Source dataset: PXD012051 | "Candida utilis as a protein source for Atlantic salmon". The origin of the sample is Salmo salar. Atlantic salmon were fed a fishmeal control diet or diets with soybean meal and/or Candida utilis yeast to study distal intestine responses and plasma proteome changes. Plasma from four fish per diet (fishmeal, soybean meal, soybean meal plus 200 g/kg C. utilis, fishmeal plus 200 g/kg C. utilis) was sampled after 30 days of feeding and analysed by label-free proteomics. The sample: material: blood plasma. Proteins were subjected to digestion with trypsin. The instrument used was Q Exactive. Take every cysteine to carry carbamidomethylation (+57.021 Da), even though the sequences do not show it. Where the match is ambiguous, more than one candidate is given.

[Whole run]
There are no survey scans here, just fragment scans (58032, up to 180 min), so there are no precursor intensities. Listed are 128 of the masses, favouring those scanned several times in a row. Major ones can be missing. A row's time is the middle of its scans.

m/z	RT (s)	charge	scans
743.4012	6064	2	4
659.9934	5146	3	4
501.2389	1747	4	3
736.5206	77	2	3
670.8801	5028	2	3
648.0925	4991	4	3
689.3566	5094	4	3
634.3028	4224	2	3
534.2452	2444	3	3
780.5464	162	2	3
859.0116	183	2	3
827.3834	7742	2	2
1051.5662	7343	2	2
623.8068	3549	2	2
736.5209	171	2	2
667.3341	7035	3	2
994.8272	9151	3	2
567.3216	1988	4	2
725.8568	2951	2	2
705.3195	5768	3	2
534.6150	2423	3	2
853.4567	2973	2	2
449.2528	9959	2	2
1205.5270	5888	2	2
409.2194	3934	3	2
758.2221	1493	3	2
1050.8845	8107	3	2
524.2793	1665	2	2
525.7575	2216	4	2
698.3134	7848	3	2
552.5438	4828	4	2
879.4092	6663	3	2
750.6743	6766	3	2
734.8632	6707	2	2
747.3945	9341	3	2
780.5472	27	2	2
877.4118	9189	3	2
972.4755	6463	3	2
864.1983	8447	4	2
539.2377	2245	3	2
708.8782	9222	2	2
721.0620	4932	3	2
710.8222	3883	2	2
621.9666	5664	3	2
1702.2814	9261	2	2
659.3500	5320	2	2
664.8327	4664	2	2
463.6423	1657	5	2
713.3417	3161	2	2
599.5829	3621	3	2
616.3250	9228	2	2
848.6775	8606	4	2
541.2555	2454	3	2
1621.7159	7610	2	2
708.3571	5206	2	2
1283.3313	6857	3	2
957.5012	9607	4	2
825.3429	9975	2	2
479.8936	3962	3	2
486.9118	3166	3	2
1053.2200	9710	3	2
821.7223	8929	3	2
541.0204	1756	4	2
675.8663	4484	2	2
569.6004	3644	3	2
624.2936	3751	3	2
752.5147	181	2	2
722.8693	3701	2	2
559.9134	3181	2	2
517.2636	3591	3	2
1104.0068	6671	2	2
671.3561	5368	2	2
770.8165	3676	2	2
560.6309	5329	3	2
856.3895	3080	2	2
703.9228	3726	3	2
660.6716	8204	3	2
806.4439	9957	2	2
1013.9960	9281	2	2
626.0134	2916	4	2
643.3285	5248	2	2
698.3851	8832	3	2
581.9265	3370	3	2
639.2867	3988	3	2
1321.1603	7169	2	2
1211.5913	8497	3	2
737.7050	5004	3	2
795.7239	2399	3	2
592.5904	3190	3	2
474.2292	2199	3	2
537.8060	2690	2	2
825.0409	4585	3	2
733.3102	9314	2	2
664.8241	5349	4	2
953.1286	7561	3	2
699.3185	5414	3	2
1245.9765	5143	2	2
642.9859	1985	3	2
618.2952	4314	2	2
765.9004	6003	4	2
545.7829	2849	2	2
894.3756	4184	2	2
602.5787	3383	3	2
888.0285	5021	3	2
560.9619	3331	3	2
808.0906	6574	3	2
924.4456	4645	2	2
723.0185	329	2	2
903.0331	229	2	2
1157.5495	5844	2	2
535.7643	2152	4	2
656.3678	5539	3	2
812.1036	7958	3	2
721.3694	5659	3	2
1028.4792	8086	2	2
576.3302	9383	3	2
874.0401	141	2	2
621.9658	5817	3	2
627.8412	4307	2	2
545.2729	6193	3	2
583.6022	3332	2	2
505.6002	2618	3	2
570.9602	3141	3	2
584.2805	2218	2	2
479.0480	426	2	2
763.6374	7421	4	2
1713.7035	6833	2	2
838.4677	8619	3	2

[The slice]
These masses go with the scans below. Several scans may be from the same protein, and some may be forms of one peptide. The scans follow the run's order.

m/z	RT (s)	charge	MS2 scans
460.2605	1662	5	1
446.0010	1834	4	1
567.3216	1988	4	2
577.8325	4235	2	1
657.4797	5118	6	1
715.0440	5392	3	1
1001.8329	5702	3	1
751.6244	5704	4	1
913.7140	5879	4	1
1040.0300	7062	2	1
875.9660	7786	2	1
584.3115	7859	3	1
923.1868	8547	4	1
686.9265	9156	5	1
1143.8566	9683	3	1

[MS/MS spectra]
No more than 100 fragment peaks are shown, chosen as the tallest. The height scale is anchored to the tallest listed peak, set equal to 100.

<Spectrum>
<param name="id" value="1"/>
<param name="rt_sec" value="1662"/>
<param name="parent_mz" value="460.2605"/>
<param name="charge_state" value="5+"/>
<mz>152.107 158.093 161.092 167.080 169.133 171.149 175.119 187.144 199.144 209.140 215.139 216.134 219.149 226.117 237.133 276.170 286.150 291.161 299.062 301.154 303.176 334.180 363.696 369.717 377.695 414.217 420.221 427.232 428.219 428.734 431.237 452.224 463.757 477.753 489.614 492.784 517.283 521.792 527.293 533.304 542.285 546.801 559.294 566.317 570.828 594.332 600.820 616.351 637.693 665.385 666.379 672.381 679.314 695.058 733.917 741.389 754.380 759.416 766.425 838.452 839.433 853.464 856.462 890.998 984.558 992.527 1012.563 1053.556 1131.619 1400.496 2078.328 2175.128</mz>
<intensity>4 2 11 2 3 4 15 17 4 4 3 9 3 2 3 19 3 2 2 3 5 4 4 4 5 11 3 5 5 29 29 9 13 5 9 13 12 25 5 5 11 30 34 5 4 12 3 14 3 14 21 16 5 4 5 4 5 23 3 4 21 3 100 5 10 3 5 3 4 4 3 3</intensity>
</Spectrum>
Best candidate: LTSSKDKAHVVFKPSLQQQR, 99%
From: Inter-alpha-trypsin inhibitor heavy chain H2 (LOC106609267, A0A1S3SG78)
Annotated peaks: y1-NH3 (158.093), int(VV-CO) (171.149), y1 (175.119), a2 (187.144), int(VV) (199.144), int(HV-CO) (209.140), b2 (215.139), int(SK) (216.134), int(HV) (237.133), int(FK) (276.170), y2-NH3 (286.150), y2 (303.176), y7-NH3^2 (420.221), y7^2 (428.734), y3 (431.237), int(DKAH) (452.224), y12^3 (489.614), y8^2 (492.784), y4 (559.294), y9^2 (566.317), y15^3 (594.332), y11^2 (665.385), y5 (672.381), y18^3 (695.058), y12^2 (733.917), y6 (759.416), p^3 (766.425), y7-H2O (838.452), y7-NH3 (839.433), y7 (856.462), y15^2 (890.998), y8 (984.558), y9 (1131.619)

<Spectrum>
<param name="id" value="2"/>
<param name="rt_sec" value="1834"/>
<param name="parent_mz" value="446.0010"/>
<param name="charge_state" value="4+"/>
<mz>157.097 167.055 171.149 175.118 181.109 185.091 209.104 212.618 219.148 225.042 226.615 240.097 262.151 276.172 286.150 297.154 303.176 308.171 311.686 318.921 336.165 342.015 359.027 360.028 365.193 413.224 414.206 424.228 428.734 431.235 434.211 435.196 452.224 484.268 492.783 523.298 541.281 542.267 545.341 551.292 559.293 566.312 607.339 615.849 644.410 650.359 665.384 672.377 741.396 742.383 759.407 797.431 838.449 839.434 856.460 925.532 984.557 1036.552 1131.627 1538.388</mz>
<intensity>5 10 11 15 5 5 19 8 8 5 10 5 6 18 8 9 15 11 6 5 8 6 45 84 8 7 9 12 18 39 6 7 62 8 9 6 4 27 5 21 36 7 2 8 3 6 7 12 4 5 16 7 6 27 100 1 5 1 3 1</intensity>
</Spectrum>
Compared with scan 1, the neutral mass is about 516.29 Da lighter. Shared peaks include that scan's y6, y7, y7^2, y8, y8^2, y9, y9^2 and y11^2.
Best candidate: DKAHVVFKPSLQQQR, 99%
From: Inter-alpha-trypsin inhibitor heavy chain H2 (LOC106609267, A0A1S3SG78)
Annotated peaks: int(PS-CO) (157.097), y1 (175.118), int(AH-CO) (181.109), int(PS) (185.091), int(AH) (209.104), b4^2 (226.615), int(FK) (276.172), y2-NH3 (286.150), b3-H2O (297.154), y2 (303.176), int(AHV) (308.171), y3-H2O (413.224), y3-NH3 (414.206), a4 (424.228), y7^2 (428.734), y3 (431.235), b4-H2O (434.211), b4-NH3 (435.196), b4 (452.224), y8-NH3^2 (484.268), y8^2 (492.783), a5 (523.298), y4-H2O (541.281), y4-NH3 (542.267), b5 (551.292), y4 (559.293), y9^2 (566.312), y10-NH3^2 (607.339), y10^2 (615.849), b6 (650.359), y11^2 (665.384), y5 (672.377), y6-H2O (741.396), y6-NH3 (742.383), y6 (759.407), b7 (797.431), y7-H2O (838.449), y7-NH3 (839.434), y7 (856.460), y8 (984.557), y9 (1131.627)

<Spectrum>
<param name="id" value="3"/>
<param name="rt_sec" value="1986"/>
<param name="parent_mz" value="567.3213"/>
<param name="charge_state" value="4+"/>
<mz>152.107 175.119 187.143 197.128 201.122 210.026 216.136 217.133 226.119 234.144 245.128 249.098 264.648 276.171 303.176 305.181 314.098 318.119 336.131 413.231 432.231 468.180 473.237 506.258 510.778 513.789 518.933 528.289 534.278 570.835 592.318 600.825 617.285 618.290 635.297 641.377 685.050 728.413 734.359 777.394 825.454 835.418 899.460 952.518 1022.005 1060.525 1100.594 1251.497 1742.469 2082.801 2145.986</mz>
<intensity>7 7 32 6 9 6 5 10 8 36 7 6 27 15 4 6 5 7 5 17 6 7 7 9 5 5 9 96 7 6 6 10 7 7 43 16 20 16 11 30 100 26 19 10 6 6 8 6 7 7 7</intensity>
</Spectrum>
Best candidate: LTSSKDKAHVVFKPSLPQQR, 90%
From: a variant or close relative of Inter-alpha-trypsin inhibitor heavy chain H2 (LOC106609267, A0A1S3SG78)
Annotated peaks: y1 (175.119), a2 (187.143), b2-H2O (197.128), int(SL) (201.122), int(SK) (216.136), int(PQ) (226.119), y4^2 (264.648), int(FK) (276.171), y2 (303.176), y7^2 (413.231), y18^4 (513.789), y4 (528.289), y5 (641.377), y6 (728.413), y7 (825.454)

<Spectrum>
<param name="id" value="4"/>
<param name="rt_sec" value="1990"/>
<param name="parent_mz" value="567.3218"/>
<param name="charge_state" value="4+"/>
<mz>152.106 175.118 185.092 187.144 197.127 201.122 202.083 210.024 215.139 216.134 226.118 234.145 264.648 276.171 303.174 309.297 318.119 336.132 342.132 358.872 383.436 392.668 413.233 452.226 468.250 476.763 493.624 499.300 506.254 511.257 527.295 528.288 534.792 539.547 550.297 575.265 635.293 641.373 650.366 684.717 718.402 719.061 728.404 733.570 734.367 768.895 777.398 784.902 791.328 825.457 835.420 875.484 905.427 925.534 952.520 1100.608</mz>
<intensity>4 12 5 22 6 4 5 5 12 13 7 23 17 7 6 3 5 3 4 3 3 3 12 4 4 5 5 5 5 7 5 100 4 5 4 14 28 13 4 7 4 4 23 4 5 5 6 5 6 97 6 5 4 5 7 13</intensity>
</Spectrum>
Same precursor as scan 3 and at about the same time. Recurring here: scan 3's y1, y2, y4, y4^2, y5, y6, y7 and y7^2.
Best candidate: LTSSKDKAHVVFKPSLPQQR, 99%
From: a variant or close relative of Inter-alpha-trypsin inhibitor heavy chain H2 (LOC106609267, A0A1S3SG78)
Annotated peaks: y1 (175.118), int(PS) (185.092), a2 (187.144), b2-H2O (197.127), int(SL) (201.122), b2 (215.139), int(SK) (216.134), int(PQ) (226.118), y4^2 (264.648), int(FK) (276.171), y2 (303.174), y7^2 (413.233), int(DKAH) (452.226), y4-NH3 (511.257), y4 (528.288), y5 (641.373), y18^3 (684.717), y12^2 (718.402), y6 (728.404), y7 (825.457), y15^2 (875.484), y9 (1100.608)

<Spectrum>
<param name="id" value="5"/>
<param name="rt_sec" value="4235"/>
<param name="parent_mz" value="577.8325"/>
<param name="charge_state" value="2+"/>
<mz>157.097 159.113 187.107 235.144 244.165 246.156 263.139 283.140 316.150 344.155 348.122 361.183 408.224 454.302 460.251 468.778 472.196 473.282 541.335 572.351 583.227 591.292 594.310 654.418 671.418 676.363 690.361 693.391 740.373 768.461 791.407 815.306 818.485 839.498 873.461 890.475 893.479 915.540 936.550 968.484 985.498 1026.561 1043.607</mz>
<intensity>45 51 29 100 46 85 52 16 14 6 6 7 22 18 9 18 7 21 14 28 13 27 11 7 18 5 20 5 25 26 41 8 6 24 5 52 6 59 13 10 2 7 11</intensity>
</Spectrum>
Best candidate: FAPANLSPLPK, 99%
From: Inter-alpha-trypsin inhibitor heavy chain H2 (LOC106609267, A0A1S3SG78)
Annotated peaks: y2 (244.165), y4 (454.302), y9^2 (468.778), y5 (541.335), y6 (654.418), y7 (768.461), y8 (839.498), b9-H2O (893.479), y9 (936.550)

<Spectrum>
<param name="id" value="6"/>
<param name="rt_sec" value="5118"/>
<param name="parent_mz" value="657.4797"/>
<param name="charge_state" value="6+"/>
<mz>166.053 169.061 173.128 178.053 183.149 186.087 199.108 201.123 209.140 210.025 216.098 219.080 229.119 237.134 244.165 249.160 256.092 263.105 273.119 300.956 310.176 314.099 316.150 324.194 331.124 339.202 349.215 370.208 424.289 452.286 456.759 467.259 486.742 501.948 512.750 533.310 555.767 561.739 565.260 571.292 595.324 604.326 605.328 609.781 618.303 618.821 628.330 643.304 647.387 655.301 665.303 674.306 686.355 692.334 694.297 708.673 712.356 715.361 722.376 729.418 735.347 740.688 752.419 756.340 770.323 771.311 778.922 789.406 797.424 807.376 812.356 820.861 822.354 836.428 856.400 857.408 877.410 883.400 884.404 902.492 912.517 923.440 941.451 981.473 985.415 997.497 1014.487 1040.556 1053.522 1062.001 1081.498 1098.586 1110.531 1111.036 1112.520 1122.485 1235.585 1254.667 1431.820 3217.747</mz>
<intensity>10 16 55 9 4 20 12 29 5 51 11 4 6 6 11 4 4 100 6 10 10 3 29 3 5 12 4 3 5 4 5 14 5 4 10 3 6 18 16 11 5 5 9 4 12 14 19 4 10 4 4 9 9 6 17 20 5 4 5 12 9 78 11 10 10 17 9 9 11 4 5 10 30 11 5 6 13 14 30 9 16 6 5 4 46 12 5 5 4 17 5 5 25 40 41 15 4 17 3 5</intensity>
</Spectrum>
Best candidate: ANSQDMETFKTEVHVPPGSKIEFELHYQEMMQR picked at isotope +3, 85%
From: Inter-alpha-trypsin inhibitor heavy chain H2 (LOC106609267, A0A1S3SG78)
Annotated peaks: b2-NH3 (169.061), b2 (186.087), b3-NH3 (256.092), b3 (273.119), int(SQD) (331.124), int(PGSK) (370.208), int(PPGSK) (467.259), y8^2 (561.739), y4 (565.260), y9-NH3^2 (609.781), y10-NH3^2 (674.306), y5 (694.297), y18^3 (740.688), y11^2 (756.340), y12-NH3^2 (812.356), y12^2 (820.861), y6 (822.354), y13^2 (877.410), y14^2 (941.451), y7 (985.415), y17^2 (1062.001), y18^2 (1110.531), y18^2+i (1111.036), y8 (1122.485), y9 (1235.585)

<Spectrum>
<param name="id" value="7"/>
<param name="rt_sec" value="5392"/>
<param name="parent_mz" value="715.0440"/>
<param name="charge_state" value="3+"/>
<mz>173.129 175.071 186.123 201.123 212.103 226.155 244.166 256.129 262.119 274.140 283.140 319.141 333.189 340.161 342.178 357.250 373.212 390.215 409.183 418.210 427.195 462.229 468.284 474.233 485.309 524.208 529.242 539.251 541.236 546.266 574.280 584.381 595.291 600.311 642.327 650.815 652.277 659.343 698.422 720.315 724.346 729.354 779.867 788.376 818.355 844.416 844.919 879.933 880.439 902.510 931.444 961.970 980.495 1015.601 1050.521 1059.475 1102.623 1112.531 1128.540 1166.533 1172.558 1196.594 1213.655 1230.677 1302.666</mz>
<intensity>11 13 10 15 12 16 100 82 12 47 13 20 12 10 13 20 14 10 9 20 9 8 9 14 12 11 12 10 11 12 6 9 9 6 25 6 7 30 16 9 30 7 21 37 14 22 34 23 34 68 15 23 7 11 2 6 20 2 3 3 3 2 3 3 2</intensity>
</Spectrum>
Best candidate: SSVVNSGPNAQSIGFNVQIPK, 99%
From: a variant or close relative of Inter-alpha-trypsin inhibitor heavy chain H2 (LOC106609267, A0A1S3SG78)
Annotated peaks: int(SI-CO) (173.129), b2 (175.071), int(SI) (201.123), int(PN) (212.103), y2-H2O (226.155), y2 (244.166), b3-H2O (256.129), int(FN) (262.119), b3 (274.140), int(PNA) (283.140), int(GFN) (319.141), int(GPNA) (340.161), int(NVQ) (342.178), y3 (357.250), b4 (373.212), int(GFNV) (418.210), y4-NH3 (468.284), y4 (485.309), b6 (574.280), y5 (584.381), y6 (698.422), y8 (902.510), y9 (1015.601), y10 (1102.623), b12 (1128.540), y11-NH3 (1213.655), y11 (1230.677)

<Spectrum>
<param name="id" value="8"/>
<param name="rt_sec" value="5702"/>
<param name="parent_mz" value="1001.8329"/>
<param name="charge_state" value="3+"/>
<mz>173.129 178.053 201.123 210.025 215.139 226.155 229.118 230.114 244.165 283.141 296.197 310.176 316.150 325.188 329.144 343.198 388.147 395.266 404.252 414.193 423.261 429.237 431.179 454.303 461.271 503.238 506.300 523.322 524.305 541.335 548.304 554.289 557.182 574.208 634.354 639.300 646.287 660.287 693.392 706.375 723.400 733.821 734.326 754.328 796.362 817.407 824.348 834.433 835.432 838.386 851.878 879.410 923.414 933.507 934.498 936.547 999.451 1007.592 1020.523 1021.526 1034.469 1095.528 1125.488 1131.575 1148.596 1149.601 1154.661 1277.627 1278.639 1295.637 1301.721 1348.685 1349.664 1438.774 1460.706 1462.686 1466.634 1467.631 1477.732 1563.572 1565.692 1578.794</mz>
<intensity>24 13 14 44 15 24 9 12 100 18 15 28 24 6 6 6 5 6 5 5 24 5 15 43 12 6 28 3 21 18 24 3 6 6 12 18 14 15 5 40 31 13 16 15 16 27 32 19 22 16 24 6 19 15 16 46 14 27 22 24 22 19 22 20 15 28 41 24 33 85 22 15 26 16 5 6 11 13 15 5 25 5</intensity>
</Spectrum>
Compared with scan 5, the neutral mass is about 1848.83 Da heavier. Shared peaks include that scan's y2, y4, y5 and y9.
Best candidate: DSNAGELHVSDGHFVHFFAPANLSPLPK, 99%
From: Inter-alpha-trypsin inhibitor heavy chain H2 (LOC106609267, A0A1S3SG78)
Annotated peaks: y2-H2O (226.155), y2 (244.165), int(PAN) (283.141), b4 (388.147), y4 (454.303), int(HFFA) (503.238), y5-H2O (523.322), y5-NH3 (524.305), y5 (541.335), b6-NH3 (557.182), b6 (574.208), b13^2 (660.287), b14^2 (733.821), b14^2+i (734.326), a8 (796.362), b8 (824.348), b16^2 (851.878), b9 (923.414), y9 (936.547), y10 (1007.592), b19^2 (1034.469), b11 (1125.488), y11 (1154.661), y12 (1301.721), y13 (1438.774), b14 (1466.634), b14+i (1467.631), b15 (1565.692)

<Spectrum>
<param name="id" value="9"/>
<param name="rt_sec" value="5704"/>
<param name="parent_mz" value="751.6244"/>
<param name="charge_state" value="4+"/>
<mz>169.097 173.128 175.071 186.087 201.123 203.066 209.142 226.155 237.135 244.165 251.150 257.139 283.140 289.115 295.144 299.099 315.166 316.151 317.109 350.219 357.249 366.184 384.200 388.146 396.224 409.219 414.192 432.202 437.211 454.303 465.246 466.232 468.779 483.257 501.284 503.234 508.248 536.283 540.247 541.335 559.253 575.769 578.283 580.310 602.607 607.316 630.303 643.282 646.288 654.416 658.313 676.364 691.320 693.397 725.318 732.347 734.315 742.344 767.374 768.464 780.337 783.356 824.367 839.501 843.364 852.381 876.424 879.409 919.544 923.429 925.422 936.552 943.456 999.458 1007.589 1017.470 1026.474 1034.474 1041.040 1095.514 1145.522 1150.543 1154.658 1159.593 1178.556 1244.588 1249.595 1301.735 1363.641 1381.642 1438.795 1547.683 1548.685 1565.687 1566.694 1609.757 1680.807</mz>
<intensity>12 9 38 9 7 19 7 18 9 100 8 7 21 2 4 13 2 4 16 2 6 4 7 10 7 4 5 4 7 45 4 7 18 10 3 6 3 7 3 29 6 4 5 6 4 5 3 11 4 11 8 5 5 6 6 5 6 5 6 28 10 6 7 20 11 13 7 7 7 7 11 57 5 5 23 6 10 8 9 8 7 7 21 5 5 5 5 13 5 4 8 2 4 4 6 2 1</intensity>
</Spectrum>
Same neutral mass as scan 8, at another charge and at about the same time. Recurring here: scan 8's y2, y4, y5, y9, y10, y11, y12 and y13.
Best candidate: DSNAGELHVSDGHFVHFFAPANLSPLPK, 99%
From: Inter-alpha-trypsin inhibitor heavy chain H2 (LOC106609267, A0A1S3SG78)
Annotated peaks: int(AP) (169.097), int(LS-CO) (173.128), a2 (175.071), int(NA) (186.087), int(LS) (201.123), b2 (203.066), int(HV-CO) (209.142), y2-H2O (226.155), int(HV) (237.135), y2 (244.165), int(LH) (251.150), int(PAN) (283.140), a3 (289.115), int(FF) (295.144), b3-H2O (299.099), int(NLS) (315.166), b3 (317.109), int(LHV) (350.219), y3 (357.249), int(FFA) (366.184), b4 (388.146), int(PANL) (396.224), int(HFF) (432.202), int(GELH) (437.211), y4 (454.303), y9^2 (468.779), int(PANLS) (483.257), y5 (541.335), int(PANLSP) (580.310), y6 (654.416), b14-NH3^2 (725.318), y7 (768.464), b15^2 (783.356), b8 (824.367), y8 (839.501), b16-NH3^2 (843.364), b9 (923.429), b17^2 (925.422), y9 (936.552), y10 (1007.589), b19^2 (1034.474), y19^2 (1041.040), y11 (1154.658), y12 (1301.735), y13 (1438.795), b15-H2O (1547.683), b15-NH3 (1548.685), b15 (1565.687), b15+i (1566.694)

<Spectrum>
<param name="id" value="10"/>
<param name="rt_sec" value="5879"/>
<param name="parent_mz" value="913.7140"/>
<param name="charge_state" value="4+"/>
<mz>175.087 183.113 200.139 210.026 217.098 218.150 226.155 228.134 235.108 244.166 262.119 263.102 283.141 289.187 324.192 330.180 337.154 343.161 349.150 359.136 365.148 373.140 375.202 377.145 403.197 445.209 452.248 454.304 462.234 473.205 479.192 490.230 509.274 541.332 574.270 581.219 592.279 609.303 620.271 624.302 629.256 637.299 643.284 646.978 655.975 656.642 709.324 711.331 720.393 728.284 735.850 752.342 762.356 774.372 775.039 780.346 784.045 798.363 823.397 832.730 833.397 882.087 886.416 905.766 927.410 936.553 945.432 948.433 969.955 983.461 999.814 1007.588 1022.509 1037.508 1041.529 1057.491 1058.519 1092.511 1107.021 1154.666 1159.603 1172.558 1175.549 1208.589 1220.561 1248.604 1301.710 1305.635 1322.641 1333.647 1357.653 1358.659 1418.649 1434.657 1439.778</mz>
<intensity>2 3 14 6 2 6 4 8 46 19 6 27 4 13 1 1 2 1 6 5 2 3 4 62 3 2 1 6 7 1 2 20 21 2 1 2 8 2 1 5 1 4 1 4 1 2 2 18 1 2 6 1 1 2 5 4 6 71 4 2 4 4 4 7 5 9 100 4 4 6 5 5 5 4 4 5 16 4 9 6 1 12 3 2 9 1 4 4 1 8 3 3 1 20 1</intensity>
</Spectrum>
Best candidate: YDVLRDSNAGELHVSDGHFVHFFAPANLSPLPK picked at isotope +2, 90%
From: Inter-alpha-trypsin inhibitor heavy chain H2 (LOC106609267, A0A1S3SG78)
Annotated peaks: y2-H2O (226.155), y2 (244.166), int(PAN) (283.141), y4 (454.304), y5 (541.332), b18^3 (655.975), b13^2 (735.850), b22^3 (832.730), b16^2 (886.416), y9 (936.553), b8-H2O (945.432), b18^2 (983.461), y10 (1007.588), y11 (1154.666), b11 (1220.561), b22^2 (1248.604), y12 (1301.710), b12 (1333.647), b24^2 (1357.653)

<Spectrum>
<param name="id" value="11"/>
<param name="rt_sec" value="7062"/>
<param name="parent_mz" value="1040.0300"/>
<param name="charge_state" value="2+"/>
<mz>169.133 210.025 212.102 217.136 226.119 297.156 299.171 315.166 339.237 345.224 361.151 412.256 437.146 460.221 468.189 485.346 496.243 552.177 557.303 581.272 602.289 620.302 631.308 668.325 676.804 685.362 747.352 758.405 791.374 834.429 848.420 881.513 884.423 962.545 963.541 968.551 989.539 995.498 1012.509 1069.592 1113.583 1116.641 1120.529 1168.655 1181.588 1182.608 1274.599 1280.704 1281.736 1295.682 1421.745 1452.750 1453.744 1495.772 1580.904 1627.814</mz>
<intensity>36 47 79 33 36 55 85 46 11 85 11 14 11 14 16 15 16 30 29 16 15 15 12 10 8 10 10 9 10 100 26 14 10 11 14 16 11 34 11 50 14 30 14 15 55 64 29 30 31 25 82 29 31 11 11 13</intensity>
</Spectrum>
Best candidate: VNTYFGTISVFYQPDGIR picked at isotope +2, 90%
From: a variant or close relative of Inter-alpha-trypsin inhibitor heavy chain H2 (LOC106609267, A0A1S3SG78)
Annotated peaks: b3-H2O (297.156), b3 (315.166), y3 (345.224), b4-H2O (460.221), y5 (557.303), y6 (685.362), y7 (848.420), y8 (995.498), y10 (1181.588), y13 (1452.750), y13+i (1453.744)

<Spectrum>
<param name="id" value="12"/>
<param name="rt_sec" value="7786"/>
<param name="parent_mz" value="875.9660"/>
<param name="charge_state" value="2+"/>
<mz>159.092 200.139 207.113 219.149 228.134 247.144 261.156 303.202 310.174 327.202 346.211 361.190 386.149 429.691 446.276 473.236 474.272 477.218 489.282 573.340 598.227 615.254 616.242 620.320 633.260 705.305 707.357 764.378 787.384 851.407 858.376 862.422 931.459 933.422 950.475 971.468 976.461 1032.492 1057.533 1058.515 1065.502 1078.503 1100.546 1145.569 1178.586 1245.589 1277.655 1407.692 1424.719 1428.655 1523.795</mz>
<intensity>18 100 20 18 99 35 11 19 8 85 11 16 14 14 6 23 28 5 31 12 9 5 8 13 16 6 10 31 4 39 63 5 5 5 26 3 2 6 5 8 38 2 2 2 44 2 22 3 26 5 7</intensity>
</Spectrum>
Best candidate: NIVFVIDVSGSMWGVK, 99%
From: Inter-alpha-trypsin inhibitor heavy chain H2 (LOC106609267, A0A1S3SG78)
Annotated peaks: Imm-W (159.092), a2 (200.139), int(VF-CO) (219.149), b2 (228.134), int(VF) (247.144), y3 (303.202), b3-NH3 (310.174), b3 (327.202), int(VFV) (346.211), a4 (446.276), b4 (474.272), y4 (489.282), b5 (573.340), y5 (620.320), y6 (707.357), y7 (764.378), y8 (851.407), y9 (950.475), y10 (1065.502), y11 (1178.586), y12 (1277.655), y13-NH3 (1407.692), y13 (1424.719), y14 (1523.795)

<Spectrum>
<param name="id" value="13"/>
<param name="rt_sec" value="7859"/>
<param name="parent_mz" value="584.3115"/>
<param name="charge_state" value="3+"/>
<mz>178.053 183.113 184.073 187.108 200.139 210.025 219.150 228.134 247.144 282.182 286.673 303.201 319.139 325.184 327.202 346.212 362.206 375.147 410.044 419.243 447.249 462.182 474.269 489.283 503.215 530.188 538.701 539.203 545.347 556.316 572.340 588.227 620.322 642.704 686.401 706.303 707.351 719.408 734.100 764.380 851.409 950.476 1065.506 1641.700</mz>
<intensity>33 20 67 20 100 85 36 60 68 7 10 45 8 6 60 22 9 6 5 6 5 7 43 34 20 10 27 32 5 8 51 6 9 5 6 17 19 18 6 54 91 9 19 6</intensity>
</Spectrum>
The same neutral mass as scan 12, at another charge. The peaks in common include scan 12's y3, y4, y5, y6, y7, y8, y9 and y10.
Best candidate: NIVFVIDVSGSMWGVK, 99%
From: Inter-alpha-trypsin inhibitor heavy chain H2 (LOC106609267, A0A1S3SG78)
Annotated peaks: int(VS) (187.108), a2 (200.139), int(VF-CO) (219.150), b2 (228.134), int(VF) (247.144), y3 (303.201), b3 (327.202), int(VFV) (346.212), int(MWG) (375.147), int(GSMW) (462.182), b4 (474.269), y4 (489.283), b5-NH3 (556.316), y5 (620.322), y6 (707.351), y7 (764.380), y8 (851.409), y9 (950.476), y10 (1065.506)

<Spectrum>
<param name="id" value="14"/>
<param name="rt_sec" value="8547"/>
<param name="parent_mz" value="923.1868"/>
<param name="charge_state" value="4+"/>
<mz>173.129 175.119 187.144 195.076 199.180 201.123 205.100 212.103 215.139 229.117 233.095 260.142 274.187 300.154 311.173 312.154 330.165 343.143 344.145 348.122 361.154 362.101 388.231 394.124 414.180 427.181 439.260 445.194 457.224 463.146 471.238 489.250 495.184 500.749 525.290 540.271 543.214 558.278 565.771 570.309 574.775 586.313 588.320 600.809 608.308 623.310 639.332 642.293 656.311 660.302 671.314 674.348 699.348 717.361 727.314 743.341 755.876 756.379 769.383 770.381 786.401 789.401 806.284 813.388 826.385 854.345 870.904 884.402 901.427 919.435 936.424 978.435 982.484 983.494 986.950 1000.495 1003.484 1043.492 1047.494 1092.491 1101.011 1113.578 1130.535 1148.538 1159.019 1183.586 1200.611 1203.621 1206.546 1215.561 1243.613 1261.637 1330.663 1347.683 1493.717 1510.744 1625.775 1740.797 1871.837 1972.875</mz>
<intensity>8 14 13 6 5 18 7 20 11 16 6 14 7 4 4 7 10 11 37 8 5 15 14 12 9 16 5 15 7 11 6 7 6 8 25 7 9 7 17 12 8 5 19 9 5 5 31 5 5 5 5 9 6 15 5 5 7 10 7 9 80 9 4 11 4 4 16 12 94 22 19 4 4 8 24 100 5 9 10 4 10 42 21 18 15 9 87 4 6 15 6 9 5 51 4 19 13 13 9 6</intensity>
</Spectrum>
Best candidate: MKQTVEAMQTILDDLTMDDYFSIVDFNHNVR, 99%
From: Inter-alpha-trypsin inhibitor heavy chain H2 (LOC106609267, A0A1S3SG78)
Annotated peaks: int(TV-CO) (173.129), y1 (175.119), int(TI-CO) (187.144), int(TV) (201.123), int(TM-CO) (205.100), int(TI) (215.139), int(VE) (229.117), int(TM) (233.095), b2 (260.142), y2 (274.187), int(VEA) (300.154), int(TVE-H2O) (312.154), int(TVE) (330.165), int(MQT-H2O) (343.143), int(LDD) (344.145), int(TMD) (348.122), int(MQT) (361.154), int(MDD) (362.101), y3 (388.231), int(DDY) (394.124), int(DDLT) (445.194), int(TMDD) (463.146), b4-H2O (471.238), b4 (489.250), y8^2 (500.749), y4 (525.290), b10-H2O^2 (565.771), b5-H2O (570.309), b10^2 (574.775), b5 (588.320), y10^2 (600.809), y5 (639.332), y11^2 (674.348), b6-H2O (699.348), b6 (717.361), y12^2 (755.876), y12^2+i (756.379), b7-H2O (770.381), y6 (786.401), y13^2 (813.388), y28^4 (826.385), y14^2 (870.904), y7-NH3 (884.402), y7 (901.427), b8 (919.435), y15^2 (936.424), y16-NH3^2 (978.435), y8-H2O (982.484), y16^2 (986.950), y8 (1000.495), y17^2 (1043.492), b9 (1047.494), y18-NH3^2 (1092.491), y18^2 (1101.011), y9 (1113.578), b10-H2O (1130.535), b10 (1148.538), y10-NH3 (1183.586), y10 (1200.611), y20-NH3^2 (1206.546), b11-H2O (1243.613), b11 (1261.637), y11-NH3 (1330.663), y11 (1347.683), y12-NH3 (1493.717), y12 (1510.744), y13 (1625.775), y14 (1740.797), y15 (1871.837), y16 (1972.875)

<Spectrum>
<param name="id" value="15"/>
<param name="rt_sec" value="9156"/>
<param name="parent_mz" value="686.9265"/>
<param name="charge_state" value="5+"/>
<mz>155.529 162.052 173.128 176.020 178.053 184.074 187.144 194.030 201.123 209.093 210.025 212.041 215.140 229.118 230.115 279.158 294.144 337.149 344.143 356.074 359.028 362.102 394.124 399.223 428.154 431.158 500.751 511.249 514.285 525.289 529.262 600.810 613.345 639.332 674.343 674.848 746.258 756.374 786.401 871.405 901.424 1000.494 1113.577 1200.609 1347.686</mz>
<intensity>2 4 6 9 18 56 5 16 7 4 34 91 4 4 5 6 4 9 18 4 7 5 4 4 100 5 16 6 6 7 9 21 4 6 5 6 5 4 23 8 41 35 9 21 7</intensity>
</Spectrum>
Relative to scan 14, the neutral mass is about 259.12 Da lighter. The peaks in common include scan 14's y7, y8, y8^2, y9, y10, y10^2, y11 and y11^2.
Best candidate: QTVEAMQTILDDLTMDDYFSIVDFNHNVR, 90%
From: Inter-alpha-trypsin inhibitor heavy chain H2 (LOC106609267, A0A1S3SG78)
Annotated peaks: b2 (230.115), int(LDD) (344.143), int(MDD) (362.102), int(DDY) (394.124), y8^2 (500.751), b5-H2O (511.249), y4 (525.289), b5 (529.262), y10^2 (600.810), y5 (639.332), y11^2 (674.343), y11^2+i (674.848), y6 (786.401), b8-H2O (871.405), y7 (901.424), y8 (1000.494), y9 (1113.577), y10 (1200.609), y11 (1347.686)

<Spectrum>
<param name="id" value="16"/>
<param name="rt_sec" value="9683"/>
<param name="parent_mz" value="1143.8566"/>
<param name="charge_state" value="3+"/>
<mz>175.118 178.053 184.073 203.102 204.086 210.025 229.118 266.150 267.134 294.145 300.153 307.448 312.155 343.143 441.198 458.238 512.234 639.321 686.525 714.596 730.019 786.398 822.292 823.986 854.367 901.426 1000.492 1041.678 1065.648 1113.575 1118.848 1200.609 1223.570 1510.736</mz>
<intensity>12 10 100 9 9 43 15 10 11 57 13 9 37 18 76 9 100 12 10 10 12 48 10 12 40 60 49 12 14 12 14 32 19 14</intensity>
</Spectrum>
Compared with scan 15, this peptide measures about 1.05 Da lighter. Shared peaks include scan 15's y6, y7, y8, y9 and y10.
Best candidate: [Gln->pyro-Glu]-QTVEAMQTILDDLTM[Oxidation]DDYFSIVDFNHNVR, 85%
From: Inter-alpha-trypsin inhibitor heavy chain H2 (LOC106609267, A0A1S3SG78)
Annotated peaks: y1 (175.118), int(VE) (229.118), b3-H2O (294.145), int(VEA) (300.153), b3 (312.155), b4 (441.198), b5 (512.234), y6 (786.398), b8-H2O (854.367), y7 (901.426), y8 (1000.492), y9 (1113.575), y10 (1200.609), y12 (1510.736)

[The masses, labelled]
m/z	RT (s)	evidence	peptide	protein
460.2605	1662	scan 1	LTSSKDKAHVVFKPSLQQQR	Inter-alpha-trypsin inhibitor heavy chain H2 (A0A1S3SG78)
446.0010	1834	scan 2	DKAHVVFKPSLQQQR	Inter-alpha-trypsin inhibitor heavy chain H2 (A0A1S3SG78)
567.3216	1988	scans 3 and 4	LTSSKDKAHVVFKPSLPQQR	a variant or close relative of Inter-alpha-trypsin inhibitor heavy chain H2 (A0A1S3SG78)
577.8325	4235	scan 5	FAPANLSPLPK	Inter-alpha-trypsin inhibitor heavy chain H2 (A0A1S3SG78)
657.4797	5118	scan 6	ANSQDMETFKTEVHVPPGSKIEFELHYQEMMQR picked at isotope +3	Inter-alpha-trypsin inhibitor heavy chain H2 (A0A1S3SG78)
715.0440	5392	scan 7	SSVVNSGPNAQSIGFNVQIPK	a variant or close relative of Inter-alpha-trypsin inhibitor heavy chain H2 (A0A1S3SG78)
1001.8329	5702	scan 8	DSNAGELHVSDGHFVHFFAPANLSPLPK	Inter-alpha-trypsin inhibitor heavy chain H2 (A0A1S3SG78)
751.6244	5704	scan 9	DSNAGELHVSDGHFVHFFAPANLSPLPK	Inter-alpha-trypsin inhibitor heavy chain H2 (A0A1S3SG78)
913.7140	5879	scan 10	YDVLRDSNAGELHVSDGHFVHFFAPANLSPLPK picked at isotope +2	Inter-alpha-trypsin inhibitor heavy chain H2 (A0A1S3SG78)
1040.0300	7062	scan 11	VNTYFGTISVFYQPDGIR picked at isotope +2	a variant or close relative of Inter-alpha-trypsin inhibitor heavy chain H2 (A0A1S3SG78)
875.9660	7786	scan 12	NIVFVIDVSGSMWGVK	Inter-alpha-trypsin inhibitor heavy chain H2 (A0A1S3SG78)
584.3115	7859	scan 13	NIVFVIDVSGSMWGVK	Inter-alpha-trypsin inhibitor heavy chain H2 (A0A1S3SG78)
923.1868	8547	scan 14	MKQTVEAMQTILDDLTMDDYFSIVDFNHNVR	Inter-alpha-trypsin inhibitor heavy chain H2 (A0A1S3SG78)
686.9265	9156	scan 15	QTVEAMQTILDDLTMDDYFSIVDFNHNVR	Inter-alpha-trypsin inhibitor heavy chain H2 (A0A1S3SG78)
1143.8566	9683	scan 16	[Gln->pyro-Glu]-QTVEAMQTILDDLTM[Oxidation]DDYFSIVDFNHNVR	Inter-alpha-trypsin inhibitor heavy chain H2 (A0A1S3SG78)

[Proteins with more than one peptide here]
- Scans 1, 2, 3, 4, 5, 6, 7, 8, 9, 10, 11, 12, 13, 14, 15 and 16: 12 peptides of Inter-alpha-trypsin inhibitor heavy chain H2 (LOC106609267, A0A1S3SG78) or of its close relatives.